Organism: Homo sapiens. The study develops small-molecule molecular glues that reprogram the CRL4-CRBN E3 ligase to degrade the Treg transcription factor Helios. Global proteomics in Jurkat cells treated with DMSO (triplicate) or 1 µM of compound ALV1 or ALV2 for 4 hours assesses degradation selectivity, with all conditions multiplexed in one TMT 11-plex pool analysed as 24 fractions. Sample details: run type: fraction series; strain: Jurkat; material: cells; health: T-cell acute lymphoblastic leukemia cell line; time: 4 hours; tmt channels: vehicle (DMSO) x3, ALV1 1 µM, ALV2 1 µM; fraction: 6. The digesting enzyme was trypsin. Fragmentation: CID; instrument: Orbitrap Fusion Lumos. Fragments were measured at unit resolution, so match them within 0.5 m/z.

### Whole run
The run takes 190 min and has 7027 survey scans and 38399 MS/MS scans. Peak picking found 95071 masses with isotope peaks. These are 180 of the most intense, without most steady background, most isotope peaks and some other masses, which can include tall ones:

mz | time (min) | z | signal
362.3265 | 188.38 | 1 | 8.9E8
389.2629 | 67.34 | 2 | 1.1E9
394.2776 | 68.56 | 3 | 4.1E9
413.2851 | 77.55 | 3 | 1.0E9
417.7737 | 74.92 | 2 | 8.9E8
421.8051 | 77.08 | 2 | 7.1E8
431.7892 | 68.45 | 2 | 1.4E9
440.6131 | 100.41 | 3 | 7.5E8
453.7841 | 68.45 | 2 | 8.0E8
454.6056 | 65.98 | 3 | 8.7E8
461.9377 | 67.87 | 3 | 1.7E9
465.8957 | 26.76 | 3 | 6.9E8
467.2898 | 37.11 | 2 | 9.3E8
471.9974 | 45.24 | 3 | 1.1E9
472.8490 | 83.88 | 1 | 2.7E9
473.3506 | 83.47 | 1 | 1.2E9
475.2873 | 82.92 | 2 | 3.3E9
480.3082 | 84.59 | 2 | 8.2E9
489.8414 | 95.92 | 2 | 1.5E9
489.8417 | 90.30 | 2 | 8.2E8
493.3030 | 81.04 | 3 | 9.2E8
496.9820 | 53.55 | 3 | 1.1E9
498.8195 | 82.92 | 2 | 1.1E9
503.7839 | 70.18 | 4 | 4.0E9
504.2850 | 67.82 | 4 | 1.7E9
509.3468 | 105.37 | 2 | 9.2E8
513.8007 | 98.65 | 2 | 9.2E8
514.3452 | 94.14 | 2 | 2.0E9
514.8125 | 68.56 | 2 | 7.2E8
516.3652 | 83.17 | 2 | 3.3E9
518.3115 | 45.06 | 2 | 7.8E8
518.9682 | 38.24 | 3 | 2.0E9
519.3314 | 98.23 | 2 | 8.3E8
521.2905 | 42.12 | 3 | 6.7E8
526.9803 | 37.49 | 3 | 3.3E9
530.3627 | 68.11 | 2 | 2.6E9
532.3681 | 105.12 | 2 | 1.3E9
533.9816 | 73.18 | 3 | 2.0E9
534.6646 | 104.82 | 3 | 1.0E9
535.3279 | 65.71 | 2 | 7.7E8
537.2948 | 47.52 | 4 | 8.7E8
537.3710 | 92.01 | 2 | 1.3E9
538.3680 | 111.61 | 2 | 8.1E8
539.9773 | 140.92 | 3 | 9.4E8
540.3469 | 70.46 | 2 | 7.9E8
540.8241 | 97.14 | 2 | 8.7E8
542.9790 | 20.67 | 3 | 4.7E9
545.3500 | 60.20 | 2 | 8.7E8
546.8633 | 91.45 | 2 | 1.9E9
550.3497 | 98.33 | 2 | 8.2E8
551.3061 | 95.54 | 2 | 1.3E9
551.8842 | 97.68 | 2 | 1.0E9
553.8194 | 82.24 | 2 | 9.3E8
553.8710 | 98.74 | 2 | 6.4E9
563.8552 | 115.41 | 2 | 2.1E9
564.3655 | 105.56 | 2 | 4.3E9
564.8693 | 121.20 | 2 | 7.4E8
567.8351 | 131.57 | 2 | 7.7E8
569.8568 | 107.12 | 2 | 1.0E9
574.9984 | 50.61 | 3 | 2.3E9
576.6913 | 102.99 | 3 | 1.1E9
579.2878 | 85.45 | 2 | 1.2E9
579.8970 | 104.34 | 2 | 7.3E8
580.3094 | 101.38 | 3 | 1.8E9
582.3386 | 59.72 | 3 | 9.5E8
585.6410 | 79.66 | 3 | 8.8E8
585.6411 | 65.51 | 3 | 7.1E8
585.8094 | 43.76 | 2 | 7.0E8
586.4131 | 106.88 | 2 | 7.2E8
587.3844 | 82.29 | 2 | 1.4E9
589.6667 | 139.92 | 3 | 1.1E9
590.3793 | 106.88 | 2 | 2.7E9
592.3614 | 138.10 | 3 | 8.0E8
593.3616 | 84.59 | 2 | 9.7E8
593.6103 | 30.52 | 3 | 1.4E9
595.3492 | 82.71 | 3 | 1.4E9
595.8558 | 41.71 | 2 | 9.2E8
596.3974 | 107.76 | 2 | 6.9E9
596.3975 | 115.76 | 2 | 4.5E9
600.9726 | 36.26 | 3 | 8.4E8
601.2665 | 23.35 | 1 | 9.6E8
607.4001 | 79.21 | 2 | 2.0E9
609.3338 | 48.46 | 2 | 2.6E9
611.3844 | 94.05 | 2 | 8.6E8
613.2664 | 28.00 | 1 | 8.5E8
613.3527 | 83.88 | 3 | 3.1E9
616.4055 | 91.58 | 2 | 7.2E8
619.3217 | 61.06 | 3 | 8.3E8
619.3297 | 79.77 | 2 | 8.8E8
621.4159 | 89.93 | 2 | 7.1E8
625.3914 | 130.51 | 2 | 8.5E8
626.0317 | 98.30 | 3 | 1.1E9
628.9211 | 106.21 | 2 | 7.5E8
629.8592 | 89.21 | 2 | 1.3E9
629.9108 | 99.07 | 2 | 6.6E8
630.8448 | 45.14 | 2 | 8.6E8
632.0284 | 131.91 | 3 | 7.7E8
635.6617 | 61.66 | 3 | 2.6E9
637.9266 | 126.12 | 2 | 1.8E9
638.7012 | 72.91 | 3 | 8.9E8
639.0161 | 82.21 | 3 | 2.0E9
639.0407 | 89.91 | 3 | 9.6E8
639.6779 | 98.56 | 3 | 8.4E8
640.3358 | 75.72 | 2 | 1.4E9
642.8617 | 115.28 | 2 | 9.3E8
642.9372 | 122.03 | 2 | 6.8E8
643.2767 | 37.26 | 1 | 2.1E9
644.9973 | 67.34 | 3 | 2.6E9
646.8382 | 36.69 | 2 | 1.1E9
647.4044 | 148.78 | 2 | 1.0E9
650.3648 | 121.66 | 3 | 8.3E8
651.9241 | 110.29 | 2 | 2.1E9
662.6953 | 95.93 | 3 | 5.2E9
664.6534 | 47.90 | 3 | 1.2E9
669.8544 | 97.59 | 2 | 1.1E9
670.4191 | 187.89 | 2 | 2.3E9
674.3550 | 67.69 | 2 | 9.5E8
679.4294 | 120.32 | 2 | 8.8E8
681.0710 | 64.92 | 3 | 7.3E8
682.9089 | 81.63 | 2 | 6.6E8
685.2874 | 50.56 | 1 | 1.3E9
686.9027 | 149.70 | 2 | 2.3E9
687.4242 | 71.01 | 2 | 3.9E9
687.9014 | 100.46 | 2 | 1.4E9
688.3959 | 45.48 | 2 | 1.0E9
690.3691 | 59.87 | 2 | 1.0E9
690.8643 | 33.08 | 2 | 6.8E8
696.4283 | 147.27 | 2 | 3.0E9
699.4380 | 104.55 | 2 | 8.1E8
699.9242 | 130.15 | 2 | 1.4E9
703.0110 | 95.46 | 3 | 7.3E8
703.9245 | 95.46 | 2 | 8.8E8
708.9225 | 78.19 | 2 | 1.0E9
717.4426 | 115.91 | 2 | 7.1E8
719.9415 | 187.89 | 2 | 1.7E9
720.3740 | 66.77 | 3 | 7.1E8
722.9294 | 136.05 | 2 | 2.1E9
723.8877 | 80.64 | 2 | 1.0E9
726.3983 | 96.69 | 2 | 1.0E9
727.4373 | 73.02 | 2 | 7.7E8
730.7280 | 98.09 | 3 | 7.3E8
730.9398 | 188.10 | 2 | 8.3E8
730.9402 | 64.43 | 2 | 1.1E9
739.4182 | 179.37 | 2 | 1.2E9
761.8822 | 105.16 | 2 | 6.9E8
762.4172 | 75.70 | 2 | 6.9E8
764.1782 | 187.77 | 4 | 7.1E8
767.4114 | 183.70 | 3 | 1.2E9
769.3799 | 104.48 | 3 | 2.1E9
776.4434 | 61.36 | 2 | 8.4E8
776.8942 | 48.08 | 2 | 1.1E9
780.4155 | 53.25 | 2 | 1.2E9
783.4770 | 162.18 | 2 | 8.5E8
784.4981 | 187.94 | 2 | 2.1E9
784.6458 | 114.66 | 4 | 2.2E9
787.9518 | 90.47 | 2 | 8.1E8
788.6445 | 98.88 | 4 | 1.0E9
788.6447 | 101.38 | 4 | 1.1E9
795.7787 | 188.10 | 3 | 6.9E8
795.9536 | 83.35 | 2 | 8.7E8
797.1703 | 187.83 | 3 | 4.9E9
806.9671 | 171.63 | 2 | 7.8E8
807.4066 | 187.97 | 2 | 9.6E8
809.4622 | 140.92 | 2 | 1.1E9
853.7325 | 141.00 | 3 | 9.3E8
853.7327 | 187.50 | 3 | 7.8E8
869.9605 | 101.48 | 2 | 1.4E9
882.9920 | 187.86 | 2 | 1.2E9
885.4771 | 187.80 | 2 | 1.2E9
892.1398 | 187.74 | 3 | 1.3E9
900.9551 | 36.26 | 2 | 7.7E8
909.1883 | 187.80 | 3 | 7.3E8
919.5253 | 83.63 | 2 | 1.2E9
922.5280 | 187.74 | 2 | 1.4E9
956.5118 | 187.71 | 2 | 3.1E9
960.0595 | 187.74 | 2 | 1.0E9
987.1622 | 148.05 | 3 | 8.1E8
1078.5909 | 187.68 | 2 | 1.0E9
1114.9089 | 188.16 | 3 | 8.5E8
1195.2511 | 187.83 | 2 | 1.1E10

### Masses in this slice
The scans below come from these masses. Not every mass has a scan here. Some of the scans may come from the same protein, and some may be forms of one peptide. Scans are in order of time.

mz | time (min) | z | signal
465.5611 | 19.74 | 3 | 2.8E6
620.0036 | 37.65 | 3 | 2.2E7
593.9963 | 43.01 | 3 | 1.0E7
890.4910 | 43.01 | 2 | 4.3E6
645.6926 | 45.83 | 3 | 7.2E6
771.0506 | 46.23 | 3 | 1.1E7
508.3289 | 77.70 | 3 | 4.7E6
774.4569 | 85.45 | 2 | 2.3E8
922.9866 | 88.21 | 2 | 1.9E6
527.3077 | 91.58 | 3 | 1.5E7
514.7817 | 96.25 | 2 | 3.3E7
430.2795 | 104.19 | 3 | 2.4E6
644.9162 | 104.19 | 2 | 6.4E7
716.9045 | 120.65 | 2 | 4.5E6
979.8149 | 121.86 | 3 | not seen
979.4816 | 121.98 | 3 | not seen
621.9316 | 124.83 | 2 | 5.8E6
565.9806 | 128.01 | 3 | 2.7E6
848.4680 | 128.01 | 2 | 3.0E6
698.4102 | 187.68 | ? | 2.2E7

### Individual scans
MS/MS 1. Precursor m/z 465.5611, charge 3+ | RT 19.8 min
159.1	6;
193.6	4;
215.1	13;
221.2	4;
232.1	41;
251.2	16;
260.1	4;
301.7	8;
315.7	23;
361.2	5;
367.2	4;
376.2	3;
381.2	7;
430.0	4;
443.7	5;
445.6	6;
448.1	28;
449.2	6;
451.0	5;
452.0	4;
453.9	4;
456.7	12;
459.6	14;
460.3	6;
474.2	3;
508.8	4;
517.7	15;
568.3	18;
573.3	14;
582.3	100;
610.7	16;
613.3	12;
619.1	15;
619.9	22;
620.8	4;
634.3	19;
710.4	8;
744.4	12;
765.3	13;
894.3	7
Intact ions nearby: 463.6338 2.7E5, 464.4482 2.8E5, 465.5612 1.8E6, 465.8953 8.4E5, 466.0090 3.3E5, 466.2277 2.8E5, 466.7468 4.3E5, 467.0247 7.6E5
Peptide matches:
1) [TMT6plex]-RDEMWSEGR (0.99)
Protein: Isoform 2 of Periphilin-1 (PPHLN1, Q8NEY8-2)
Peak labels:
ion	m/z
immonium W	159.1
b_1(2+)	193.6
y_2-NH3	215.1
y_2	232.1
b_2(2+)	251.2
b_3(2+)	315.7
y_3	361.2
b_4(2+)	381.2
y_4	448.1
y_4 M+1	449.2
prec-H2O(3+)	459.6
b_5(2+)	474.2
b_6-H2O(2+)	508.8
b_6(2+)	517.7
b_7-H2O(2+)	573.3
b_7(2+)	582.3
b_8(2+)	610.7
b_3-NH3	613.3
y_5	634.3
b_4-NH3	744.4
y_6	765.3
y_7	894.3

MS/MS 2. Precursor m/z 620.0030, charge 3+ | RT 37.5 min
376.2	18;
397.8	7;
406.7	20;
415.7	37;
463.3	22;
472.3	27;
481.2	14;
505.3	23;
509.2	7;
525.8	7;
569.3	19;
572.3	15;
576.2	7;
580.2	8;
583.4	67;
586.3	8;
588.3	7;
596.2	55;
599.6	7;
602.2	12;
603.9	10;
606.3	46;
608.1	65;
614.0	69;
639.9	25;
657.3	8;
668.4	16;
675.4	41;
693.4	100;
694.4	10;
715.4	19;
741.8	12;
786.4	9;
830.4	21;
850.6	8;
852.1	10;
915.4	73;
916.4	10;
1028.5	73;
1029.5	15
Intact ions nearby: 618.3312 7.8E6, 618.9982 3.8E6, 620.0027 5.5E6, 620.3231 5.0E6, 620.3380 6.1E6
Peptide matches:
1) [TMT6plex]-NLEEAELHSTEK[TMT6plex] (0.99)
Protein: RecQ-like DNA helicase BLM (BLM, P54132)
Peak labels:
ion	m/z
y_1	376.2
y_5(2+)	415.7
y_6-H2O(2+)	463.3
y_6(2+)	472.3
y_2	505.3
b_3-NH3	569.3
y_8(2+)	572.3
b_8(2+)	583.4
b_3	586.3
y_3-H2O	588.3
y_3	606.3
prec-H2O(3+)	614.0
b_10-H2O(2+)	668.4
y_4-H2O	675.4
y_4	693.4
y_4 M+1	694.4
b_4	715.4
b_11(2+)	741.8
b_5	786.4
y_5	830.4
b_6	915.4
b_6 M+1	916.4
b_7	1028.5
b_7 M+1	1029.5

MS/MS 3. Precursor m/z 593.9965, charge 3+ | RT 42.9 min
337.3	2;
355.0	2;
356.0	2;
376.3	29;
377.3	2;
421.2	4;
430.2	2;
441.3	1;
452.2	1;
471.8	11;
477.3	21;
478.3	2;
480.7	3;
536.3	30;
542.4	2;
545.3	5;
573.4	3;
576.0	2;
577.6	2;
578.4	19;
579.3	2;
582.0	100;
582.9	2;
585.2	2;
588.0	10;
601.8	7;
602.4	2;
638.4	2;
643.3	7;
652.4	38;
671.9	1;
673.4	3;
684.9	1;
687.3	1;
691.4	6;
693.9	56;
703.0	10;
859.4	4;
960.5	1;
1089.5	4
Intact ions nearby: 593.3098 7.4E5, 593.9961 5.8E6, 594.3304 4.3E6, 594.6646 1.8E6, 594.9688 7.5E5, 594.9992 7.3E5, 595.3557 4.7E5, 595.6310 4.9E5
Peptide matches:
1) [TMT6plex]-QEEATATELTTK[TMT6plex] (0.99)
Protein: Putative E3 ubiquitin-protein ligase makorin-4 (MKRN4P, Q13434) (or a close relative)
Peak labels:
ion	m/z
y_1	376.3
y_1 M+1	377.3
b_6-H2O(2+)	421.2
b_6(2+)	430.2
b_7-H2O(2+)	471.8
y_2	477.3
y_2 M+1	478.3
b_7(2+)	480.7
b_8-H2O(2+)	536.3
b_8(2+)	545.3
y_3	578.4
y_3 M+1	579.3
prec-H2O(3+)	588.0
b_9(2+)	601.8
y_10-H2O(2+)	638.4
b_10-H2O(2+)	643.3
b_10(2+)	652.4
y_4-H2O	673.4
b_4	687.3
y_4	691.4
b_11-H2O(2+)	693.9
b_11(2+) or y_11-H2O(2+)	703.0
b_6	859.4
b_7	960.5
b_8	1089.5

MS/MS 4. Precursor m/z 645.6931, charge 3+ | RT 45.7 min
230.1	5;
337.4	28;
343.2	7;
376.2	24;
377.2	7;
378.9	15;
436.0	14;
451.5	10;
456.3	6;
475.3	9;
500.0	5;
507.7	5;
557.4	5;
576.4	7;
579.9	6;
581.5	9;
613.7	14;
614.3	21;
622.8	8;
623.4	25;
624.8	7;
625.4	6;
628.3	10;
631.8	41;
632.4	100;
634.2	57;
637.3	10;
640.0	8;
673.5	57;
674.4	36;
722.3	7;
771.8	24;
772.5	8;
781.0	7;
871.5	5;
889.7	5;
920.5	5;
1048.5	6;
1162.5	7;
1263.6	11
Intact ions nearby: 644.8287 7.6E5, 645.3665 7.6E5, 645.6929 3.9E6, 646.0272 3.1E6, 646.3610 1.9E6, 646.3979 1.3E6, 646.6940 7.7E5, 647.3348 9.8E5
Peptide matches:
1) [TMT6plex]-EVVC[Carbamidomethyl]TTQNTPTVK[TMT6plex] (0.90)
Protein: RecQ-like DNA helicase BLM (BLM, P54132)
Peak labels:
ion	m/z
y_4(2+)	337.4
y_1	376.2
y_1 M+1	377.2
y_6-H2O(2+)	436.0
b_6-H2O(2+)	451.5
y_2	475.3
y_7-H2O(2+)	500.0
b_3	557.4
y_3	576.4
b_8(2+)	581.5
b_9-H2O(2+)	622.8
b_9(2+)	631.8
prec-H2O(3+)	640.0
y_4	673.5
b_12-H2O(2+) or b_12-NH3(2+)	771.8
y_6-NH3	871.5

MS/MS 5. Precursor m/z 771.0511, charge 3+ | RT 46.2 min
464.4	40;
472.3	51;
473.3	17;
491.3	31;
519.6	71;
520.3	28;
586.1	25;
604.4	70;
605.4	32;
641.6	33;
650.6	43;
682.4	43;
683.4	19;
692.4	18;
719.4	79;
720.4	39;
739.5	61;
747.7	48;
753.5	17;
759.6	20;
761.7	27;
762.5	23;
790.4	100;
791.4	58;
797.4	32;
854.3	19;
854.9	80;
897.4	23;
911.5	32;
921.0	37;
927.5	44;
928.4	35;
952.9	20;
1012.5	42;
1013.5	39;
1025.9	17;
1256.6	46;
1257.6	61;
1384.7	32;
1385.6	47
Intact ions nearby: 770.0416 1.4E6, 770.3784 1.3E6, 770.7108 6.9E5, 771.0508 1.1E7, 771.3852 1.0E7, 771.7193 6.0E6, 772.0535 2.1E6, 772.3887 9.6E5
Peptide matches:
1) [TMT6plex]-LEPLSQDEDQHADLTQSR (0.99)
Protein: Deoxyhypusine synthase (DHPS, P49366)
Peak labels:
ion	m/z
y_8(2+)	464.4
b_2	472.3
b_2 M+1	473.3
y_4	491.3
y_10(2+)	586.1
y_5	604.4
y_5 M+1	605.4
y_11(2+)	650.6
b_4	682.4
b_4 M+1	683.4
y_6	719.4
y_6 M+1	720.4
b_11(2+)	761.7
y_7	790.4
y_7 M+1	791.4
b_13(2+)	854.3
b_6	897.4
y_8	927.5
b_15-H2O(2+) or b_15-NH3(2+)	952.9
b_7	1012.5
b_16(2+)	1025.9
b_9	1256.6
b_10	1384.7

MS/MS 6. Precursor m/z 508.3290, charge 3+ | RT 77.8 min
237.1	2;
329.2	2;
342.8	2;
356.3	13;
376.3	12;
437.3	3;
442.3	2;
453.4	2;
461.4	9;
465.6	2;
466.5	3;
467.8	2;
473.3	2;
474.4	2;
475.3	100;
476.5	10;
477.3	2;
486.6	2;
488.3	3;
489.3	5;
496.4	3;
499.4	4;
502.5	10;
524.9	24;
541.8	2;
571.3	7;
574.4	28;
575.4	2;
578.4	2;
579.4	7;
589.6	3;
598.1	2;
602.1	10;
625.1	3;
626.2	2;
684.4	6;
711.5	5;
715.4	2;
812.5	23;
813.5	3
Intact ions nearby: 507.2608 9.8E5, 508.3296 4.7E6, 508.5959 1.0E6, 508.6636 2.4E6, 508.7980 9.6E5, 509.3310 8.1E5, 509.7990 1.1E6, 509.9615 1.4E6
Peptide matches:
1) [TMT6plex]-VIELQHVVK[TMT6plex] (0.99)
Protein: Glutamine--tRNA ligase (QARS1, P47897)
Peak labels:
ion	m/z
b_1	329.2
y_4(2+)	356.3
y_1	376.3
b_2	442.3
y_2	475.3
y_2 M+1	476.5
prec-H2O(3+)	502.5
b_7(2+)	524.9
b_3	571.3
y_3	574.4
y_3 M+1	575.4
b_4	684.4
y_4	711.5
b_5	812.5
b_5 M+1	813.5

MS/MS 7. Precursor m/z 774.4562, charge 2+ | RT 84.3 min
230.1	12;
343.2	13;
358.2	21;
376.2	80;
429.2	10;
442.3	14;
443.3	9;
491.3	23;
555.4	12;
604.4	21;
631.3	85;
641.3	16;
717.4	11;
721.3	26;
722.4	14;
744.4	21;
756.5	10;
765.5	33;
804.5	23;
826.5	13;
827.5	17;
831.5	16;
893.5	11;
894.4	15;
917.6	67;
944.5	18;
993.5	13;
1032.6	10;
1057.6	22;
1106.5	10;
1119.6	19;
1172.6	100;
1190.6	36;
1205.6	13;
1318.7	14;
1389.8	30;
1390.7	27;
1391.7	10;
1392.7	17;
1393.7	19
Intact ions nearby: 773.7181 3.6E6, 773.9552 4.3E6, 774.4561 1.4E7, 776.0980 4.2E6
Peptide matches:
1) [TMT6plex]-QASDLSLIDK[TMT6plex] (0.99)
Protein: Transcription initiation factor TFIID subunit 5 (TAF5, Q15542)
Peak labels:
ion	m/z
b_1	358.2
y_1	376.2
b_2	429.2
y_2	491.3
y_3	604.4
b_4	631.3
y_4	717.4
b_5	744.4
prec-H2O(2+)	765.5
y_5	804.5
b_6	831.5
y_6	917.6
b_7	944.5
y_7	1032.6
b_8	1057.6
y_8	1119.6
b_9	1172.6
y_9	1190.6

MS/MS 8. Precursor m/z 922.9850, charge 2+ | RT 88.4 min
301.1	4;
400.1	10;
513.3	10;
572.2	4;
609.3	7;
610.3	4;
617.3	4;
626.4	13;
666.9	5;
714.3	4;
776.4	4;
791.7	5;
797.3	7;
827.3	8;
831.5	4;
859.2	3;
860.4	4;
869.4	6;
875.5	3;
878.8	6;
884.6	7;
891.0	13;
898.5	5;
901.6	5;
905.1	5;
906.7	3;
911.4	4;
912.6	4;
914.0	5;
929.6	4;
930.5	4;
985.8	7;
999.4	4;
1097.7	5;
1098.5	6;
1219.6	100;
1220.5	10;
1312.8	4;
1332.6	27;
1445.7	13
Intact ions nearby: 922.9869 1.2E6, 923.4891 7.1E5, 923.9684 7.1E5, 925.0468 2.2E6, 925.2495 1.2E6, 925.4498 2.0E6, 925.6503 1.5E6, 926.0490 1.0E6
Peptide matches:
1) NDAVILPSC[Carbamidomethyl]VEAEAK[TMT6plex] (0.90)
Protein: MORC family CW-type zinc finger protein 3 (MORC3, Q14149)
Peak labels:
ion	m/z
b_3	301.1
b_4	400.1
b_5	513.3
b_6-NH3	609.3
b_6	626.4
y_10(2+)	666.9
y_11-H2O(2+)	714.3
y_5	776.4
y_6	875.5
prec-H2O(2+)	914.0
y_9	1219.6
y_9 M+1	1220.5
y_10	1332.6
y_11	1445.7

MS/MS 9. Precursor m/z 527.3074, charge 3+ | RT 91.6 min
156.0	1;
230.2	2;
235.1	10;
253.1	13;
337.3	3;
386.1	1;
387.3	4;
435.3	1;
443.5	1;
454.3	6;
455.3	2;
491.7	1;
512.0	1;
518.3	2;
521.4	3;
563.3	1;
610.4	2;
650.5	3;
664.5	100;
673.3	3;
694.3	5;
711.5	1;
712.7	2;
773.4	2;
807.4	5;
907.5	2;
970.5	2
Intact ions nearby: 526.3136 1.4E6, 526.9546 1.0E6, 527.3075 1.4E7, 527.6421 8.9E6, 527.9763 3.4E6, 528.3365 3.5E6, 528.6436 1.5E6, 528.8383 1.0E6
Peptide matches:
1) [TMT6plex]-LYGMIYK[TMT6plex]PH (0.85)
2) [TMT6plex]-LYGMLYK[TMT6plex]PH (0.10)
Mass alone cannot separate the I and L versions.
Protein: Dipeptidyl peptidase 9 (DPP9, Q86TI2) (or a close relative)
Peak labels under the best match:
ion	m/z
y_1	156.0
y_2-H2O	235.1
y_2	253.1
y_4(2+)	387.3
prec-H2O(3+)	521.4
b_3	563.3
y_3	610.4
b_7(2+)	664.5
b_4	694.3
b_8(2+)	712.7
y_4	773.4
b_5	807.4
b_6	970.5

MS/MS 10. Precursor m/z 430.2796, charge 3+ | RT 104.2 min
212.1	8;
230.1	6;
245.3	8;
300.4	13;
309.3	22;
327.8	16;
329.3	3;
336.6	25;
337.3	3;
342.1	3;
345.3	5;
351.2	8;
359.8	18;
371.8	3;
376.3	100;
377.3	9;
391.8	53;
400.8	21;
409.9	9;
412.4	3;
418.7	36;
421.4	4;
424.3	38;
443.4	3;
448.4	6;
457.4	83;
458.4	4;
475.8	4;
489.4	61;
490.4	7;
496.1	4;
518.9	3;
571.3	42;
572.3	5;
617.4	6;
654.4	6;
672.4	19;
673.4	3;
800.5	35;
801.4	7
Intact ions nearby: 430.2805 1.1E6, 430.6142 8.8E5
Peptide matches:
1) [TMT6plex]-DILTQLK[TMT6plex] (0.99)
Protein: RecQ-like DNA helicase BLM (BLM, P54132)
Peak labels:
ion	m/z
y_2(2+)	245.3
y_3(2+)	309.3
b_4-H2O(2+)	327.8
b_4(2+)	336.6
b_1	345.3
y_4-NH3(2+) or y_4-H2O(2+)	351.2
y_4(2+)	359.8
y_1	376.3
y_1 M+1	377.3
b_5-H2O(2+)	391.8
b_5(2+)	400.8
prec-H2O(3+)	424.3
b_6-H2O(2+)	448.4
b_6(2+)	457.4
y_2	489.4
y_2 M+1	490.4
b_3	571.3
b_3 M+1	572.3
y_3	617.4
b_4-H2O	654.4
b_4	672.4
b_4 M+1	673.4
b_5	800.5
b_5 M+1	801.4

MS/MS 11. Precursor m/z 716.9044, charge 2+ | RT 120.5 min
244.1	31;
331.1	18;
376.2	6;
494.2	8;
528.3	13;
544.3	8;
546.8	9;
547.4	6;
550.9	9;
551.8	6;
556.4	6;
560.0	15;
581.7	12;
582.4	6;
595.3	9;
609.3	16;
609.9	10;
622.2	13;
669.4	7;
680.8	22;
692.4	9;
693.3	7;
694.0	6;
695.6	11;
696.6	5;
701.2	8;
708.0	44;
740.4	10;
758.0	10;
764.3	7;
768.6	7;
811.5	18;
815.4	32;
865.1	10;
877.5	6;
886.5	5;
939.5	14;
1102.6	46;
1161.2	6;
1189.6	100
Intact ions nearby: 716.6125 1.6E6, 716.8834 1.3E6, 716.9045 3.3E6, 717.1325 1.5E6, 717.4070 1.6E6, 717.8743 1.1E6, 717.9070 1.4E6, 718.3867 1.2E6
Peptide matches:
1) [TMT6plex]-NLVLAAGAYSPQ (0.99)
Protein: Transcription initiation factor TFIID subunit 5 (TAF5, Q15542)
Peak labels:
ion	m/z
y_2	244.1
y_3	331.1
y_4	494.2
a_3	528.3
b_3	556.4
y_6	622.2
b_4	669.4
prec-H2O(2+)	708.0
b_5	740.4
y_8	764.3
b_6	811.5
y_9	877.5
b_8	939.5
b_9	1102.6
b_10	1189.6

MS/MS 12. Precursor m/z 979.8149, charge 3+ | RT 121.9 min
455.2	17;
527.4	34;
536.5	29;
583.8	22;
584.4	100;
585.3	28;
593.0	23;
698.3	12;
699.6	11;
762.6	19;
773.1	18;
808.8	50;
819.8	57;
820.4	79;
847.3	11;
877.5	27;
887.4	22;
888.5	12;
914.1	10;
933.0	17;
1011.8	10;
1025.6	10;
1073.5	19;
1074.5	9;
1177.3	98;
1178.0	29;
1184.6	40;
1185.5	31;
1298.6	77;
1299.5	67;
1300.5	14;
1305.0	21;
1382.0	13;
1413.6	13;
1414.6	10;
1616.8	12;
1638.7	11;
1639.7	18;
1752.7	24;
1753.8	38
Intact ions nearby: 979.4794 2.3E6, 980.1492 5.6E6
Peptide matches:
1) [TMT6plex]-VPC[Carbamidomethyl]C[Carbamidomethyl]THSLPIEDPQWSTDPAQIR via the M+1 peak (0.90)
2) [TMT6plex]-VPC[Carbamidomethyl]C[Carbamidomethyl]THSLPIEDPQ[Deamidated]WSTDPAQIR (0.10)
Deamidation and a 13C precursor both add about 1 Da.
Protein: Protein TESPA1 (TESPA1, A2RU30)
Peak labels under the best match:
ion	m/z
b_7(2+)	536.5
y_5	584.4
y_5 M+1	585.3
b_8(2+)	593.0
y_12-H2O(2+) or b_10(2+)	698.3
b_11(2+)	762.6
b_12(2+)	819.8
b_5	847.3
y_8	887.4
y_8 M+1	888.5
b_15(2+)	1025.6
y_9	1073.5
y_9 M+1	1074.5
b_18(2+)	1177.3
b_8	1184.6
b_8 M+1	1185.5
y_11	1298.6
y_11 M+1	1299.5
y_22(2+)	1305.0
b_22(2+)	1382.0
y_12	1413.6
y_12 M+1	1414.6
b_12	1638.7
y_15	1752.7

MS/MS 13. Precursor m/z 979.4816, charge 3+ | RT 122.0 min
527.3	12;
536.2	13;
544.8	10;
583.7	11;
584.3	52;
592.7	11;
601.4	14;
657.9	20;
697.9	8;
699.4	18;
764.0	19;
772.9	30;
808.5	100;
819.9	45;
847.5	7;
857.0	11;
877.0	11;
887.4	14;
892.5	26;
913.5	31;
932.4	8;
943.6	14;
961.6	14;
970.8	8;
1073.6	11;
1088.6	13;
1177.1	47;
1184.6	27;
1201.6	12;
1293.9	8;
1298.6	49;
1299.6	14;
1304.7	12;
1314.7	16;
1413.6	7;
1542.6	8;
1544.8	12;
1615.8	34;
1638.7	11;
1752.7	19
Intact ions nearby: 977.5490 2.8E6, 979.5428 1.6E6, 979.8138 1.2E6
Peptide matches:
1) [TMT6plex]-VPC[Carbamidomethyl]C[Carbamidomethyl]THSLPIEDPQWSTDPAQIR (0.99)
Protein: Protein TESPA1 (TESPA1, A2RU30)
Peak labels:
ion	m/z
b_7(2+)	536.2
y_5	584.3
b_8(2+)	592.7
y_10(2+)	601.4
b_10(2+)	697.9
y_6	699.4
b_12(2+)	819.9
b_5	847.5
y_15(2+)	877.0
y_8	887.4
b_14(2+)	932.4
y_9	1073.6
b_18(2+)	1177.1
b_8	1184.6
y_10	1201.6
y_11	1298.6
y_11 M+1	1299.6
y_22(2+)	1304.7
y_12	1413.6
y_13	1542.6
b_12	1638.7

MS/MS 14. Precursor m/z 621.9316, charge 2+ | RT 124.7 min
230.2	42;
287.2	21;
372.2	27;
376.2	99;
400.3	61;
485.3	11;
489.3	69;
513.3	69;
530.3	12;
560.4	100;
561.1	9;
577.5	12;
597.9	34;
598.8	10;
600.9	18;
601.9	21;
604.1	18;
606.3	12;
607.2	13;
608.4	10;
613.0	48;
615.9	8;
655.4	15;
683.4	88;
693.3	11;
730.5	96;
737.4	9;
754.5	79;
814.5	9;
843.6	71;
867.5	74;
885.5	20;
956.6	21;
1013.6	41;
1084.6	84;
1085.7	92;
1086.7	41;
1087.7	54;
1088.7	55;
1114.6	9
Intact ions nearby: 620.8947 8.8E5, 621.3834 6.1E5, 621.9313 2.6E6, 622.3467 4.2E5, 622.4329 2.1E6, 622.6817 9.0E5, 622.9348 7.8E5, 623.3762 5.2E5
Peptide matches:
1) [TMT6plex]-LGLQILK[TMT6plex] (0.45)
2) [TMT6plex]-GLQLLLK[TMT6plex] (0.25)
3) [TMT6plex]-GLLQILK[TMT6plex] (0.20)
4) [TMT6plex]-LGLLQLK[TMT6plex] (0.05)
Protein: Mucolipin-2 (MCOLN2, Q8IZK6), if the peptide is right
Peak labels under the best match:
ion	m/z
a_2	372.2
y_1	376.2
b_2	400.3
a_3	485.3
y_2	489.3
b_3	513.3
prec-H2O(2+)	613.0
y_4	730.5
b_5-NH3	737.4
b_5	754.5
y_5	843.6
b_6	867.5

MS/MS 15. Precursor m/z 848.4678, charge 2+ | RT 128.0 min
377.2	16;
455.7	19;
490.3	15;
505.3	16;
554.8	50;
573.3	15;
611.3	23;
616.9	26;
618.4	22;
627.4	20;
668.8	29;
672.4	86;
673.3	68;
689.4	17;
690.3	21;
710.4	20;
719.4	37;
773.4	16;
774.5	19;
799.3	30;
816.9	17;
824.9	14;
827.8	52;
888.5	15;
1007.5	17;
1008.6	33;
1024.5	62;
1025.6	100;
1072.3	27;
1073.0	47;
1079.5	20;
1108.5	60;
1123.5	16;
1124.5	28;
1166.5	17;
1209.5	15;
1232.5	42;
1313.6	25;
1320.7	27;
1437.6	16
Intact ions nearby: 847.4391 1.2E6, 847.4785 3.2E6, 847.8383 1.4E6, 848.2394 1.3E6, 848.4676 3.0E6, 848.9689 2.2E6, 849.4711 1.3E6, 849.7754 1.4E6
Peptide matches:
1) [TMT6plex]-FLQAGYDVPTISR (0.99)
Protein: Caskin-2 (CASKIN2, Q8WXE0)
Peak labels:
ion	m/z
b_1	377.2
b_2	490.3
y_5	573.3
b_3	618.4
y_6	672.4
b_4	689.4
y_9	1007.5
b_7	1024.5
b_8	1123.5

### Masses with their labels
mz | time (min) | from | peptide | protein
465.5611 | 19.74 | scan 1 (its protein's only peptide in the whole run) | [TMT6plex]-RDEMWSEGR | PPHLN1 (rests on one peptide)
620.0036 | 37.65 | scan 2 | [TMT6plex]-NLEEAELHSTEK[TMT6plex] | BLM
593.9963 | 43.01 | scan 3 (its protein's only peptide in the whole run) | [TMT6plex]-QEEATATELTTK[TMT6plex] | MKRN4P (or a close relative) (rests on one peptide)
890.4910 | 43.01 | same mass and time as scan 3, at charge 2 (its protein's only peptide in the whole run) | [TMT6plex]-QEEATATELTTK[TMT6plex] | MKRN4P (or a close relative) (rests on one peptide)
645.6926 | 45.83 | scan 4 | [TMT6plex]-EVVC[Carbamidomethyl]TTQNTPTVK[TMT6plex] | BLM
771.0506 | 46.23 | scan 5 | [TMT6plex]-LEPLSQDEDQHADLTQSR | DHPS
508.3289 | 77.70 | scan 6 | [TMT6plex]-VIELQHVVK[TMT6plex] | QARS1
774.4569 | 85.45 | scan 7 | [TMT6plex]-QASDLSLIDK[TMT6plex] | TAF5
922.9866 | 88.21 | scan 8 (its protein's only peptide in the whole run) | NDAVILPSC[Carbamidomethyl]VEAEAK[TMT6plex] | MORC3 (rests on one peptide)
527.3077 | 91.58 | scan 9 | [TMT6plex]-LYGMIYK[TMT6plex]PH | DPP9 (or a close relative)
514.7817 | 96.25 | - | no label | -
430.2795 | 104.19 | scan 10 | [TMT6plex]-DILTQLK[TMT6plex] | BLM
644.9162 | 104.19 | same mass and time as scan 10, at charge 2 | [TMT6plex]-DILTQLK[TMT6plex] | BLM
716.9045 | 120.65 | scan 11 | [TMT6plex]-NLVLAAGAYSPQ | TAF5
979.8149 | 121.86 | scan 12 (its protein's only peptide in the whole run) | [TMT6plex]-VPC[Carbamidomethyl]C[Carbamidomethyl]THSLPIEDPQWSTDPAQIR via the M+1 peak | TESPA1 (rests on one peptide)
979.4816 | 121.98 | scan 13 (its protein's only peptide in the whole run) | [TMT6plex]-VPC[Carbamidomethyl]C[Carbamidomethyl]THSLPIEDPQWSTDPAQIR | TESPA1 (rests on one peptide)
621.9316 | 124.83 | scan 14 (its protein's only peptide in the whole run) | [TMT6plex]-LGLQILK[TMT6plex] (only a guess) | MCOLN2, if the peptide is right (rests on one peptide)
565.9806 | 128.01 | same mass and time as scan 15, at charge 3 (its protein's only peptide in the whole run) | [TMT6plex]-FLQAGYDVPTISR | CASKIN2 (rests on one peptide)
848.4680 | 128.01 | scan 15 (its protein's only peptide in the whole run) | [TMT6plex]-FLQAGYDVPTISR | CASKIN2 (rests on one peptide)
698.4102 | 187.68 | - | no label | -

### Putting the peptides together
- Scans 2, 4 and 10: 3 peptides of RecQ-like DNA helicase BLM (BLM, P54132). These scans cover residues 117-129, 274-285 and 840-846 of its 1417 residues.
- Scans 7 and 11: 2 peptides of Transcription initiation factor TFIID subunit 5 (TAF5, Q15542). These scans cover residues 509-518 and 789-800 of its 800 residues.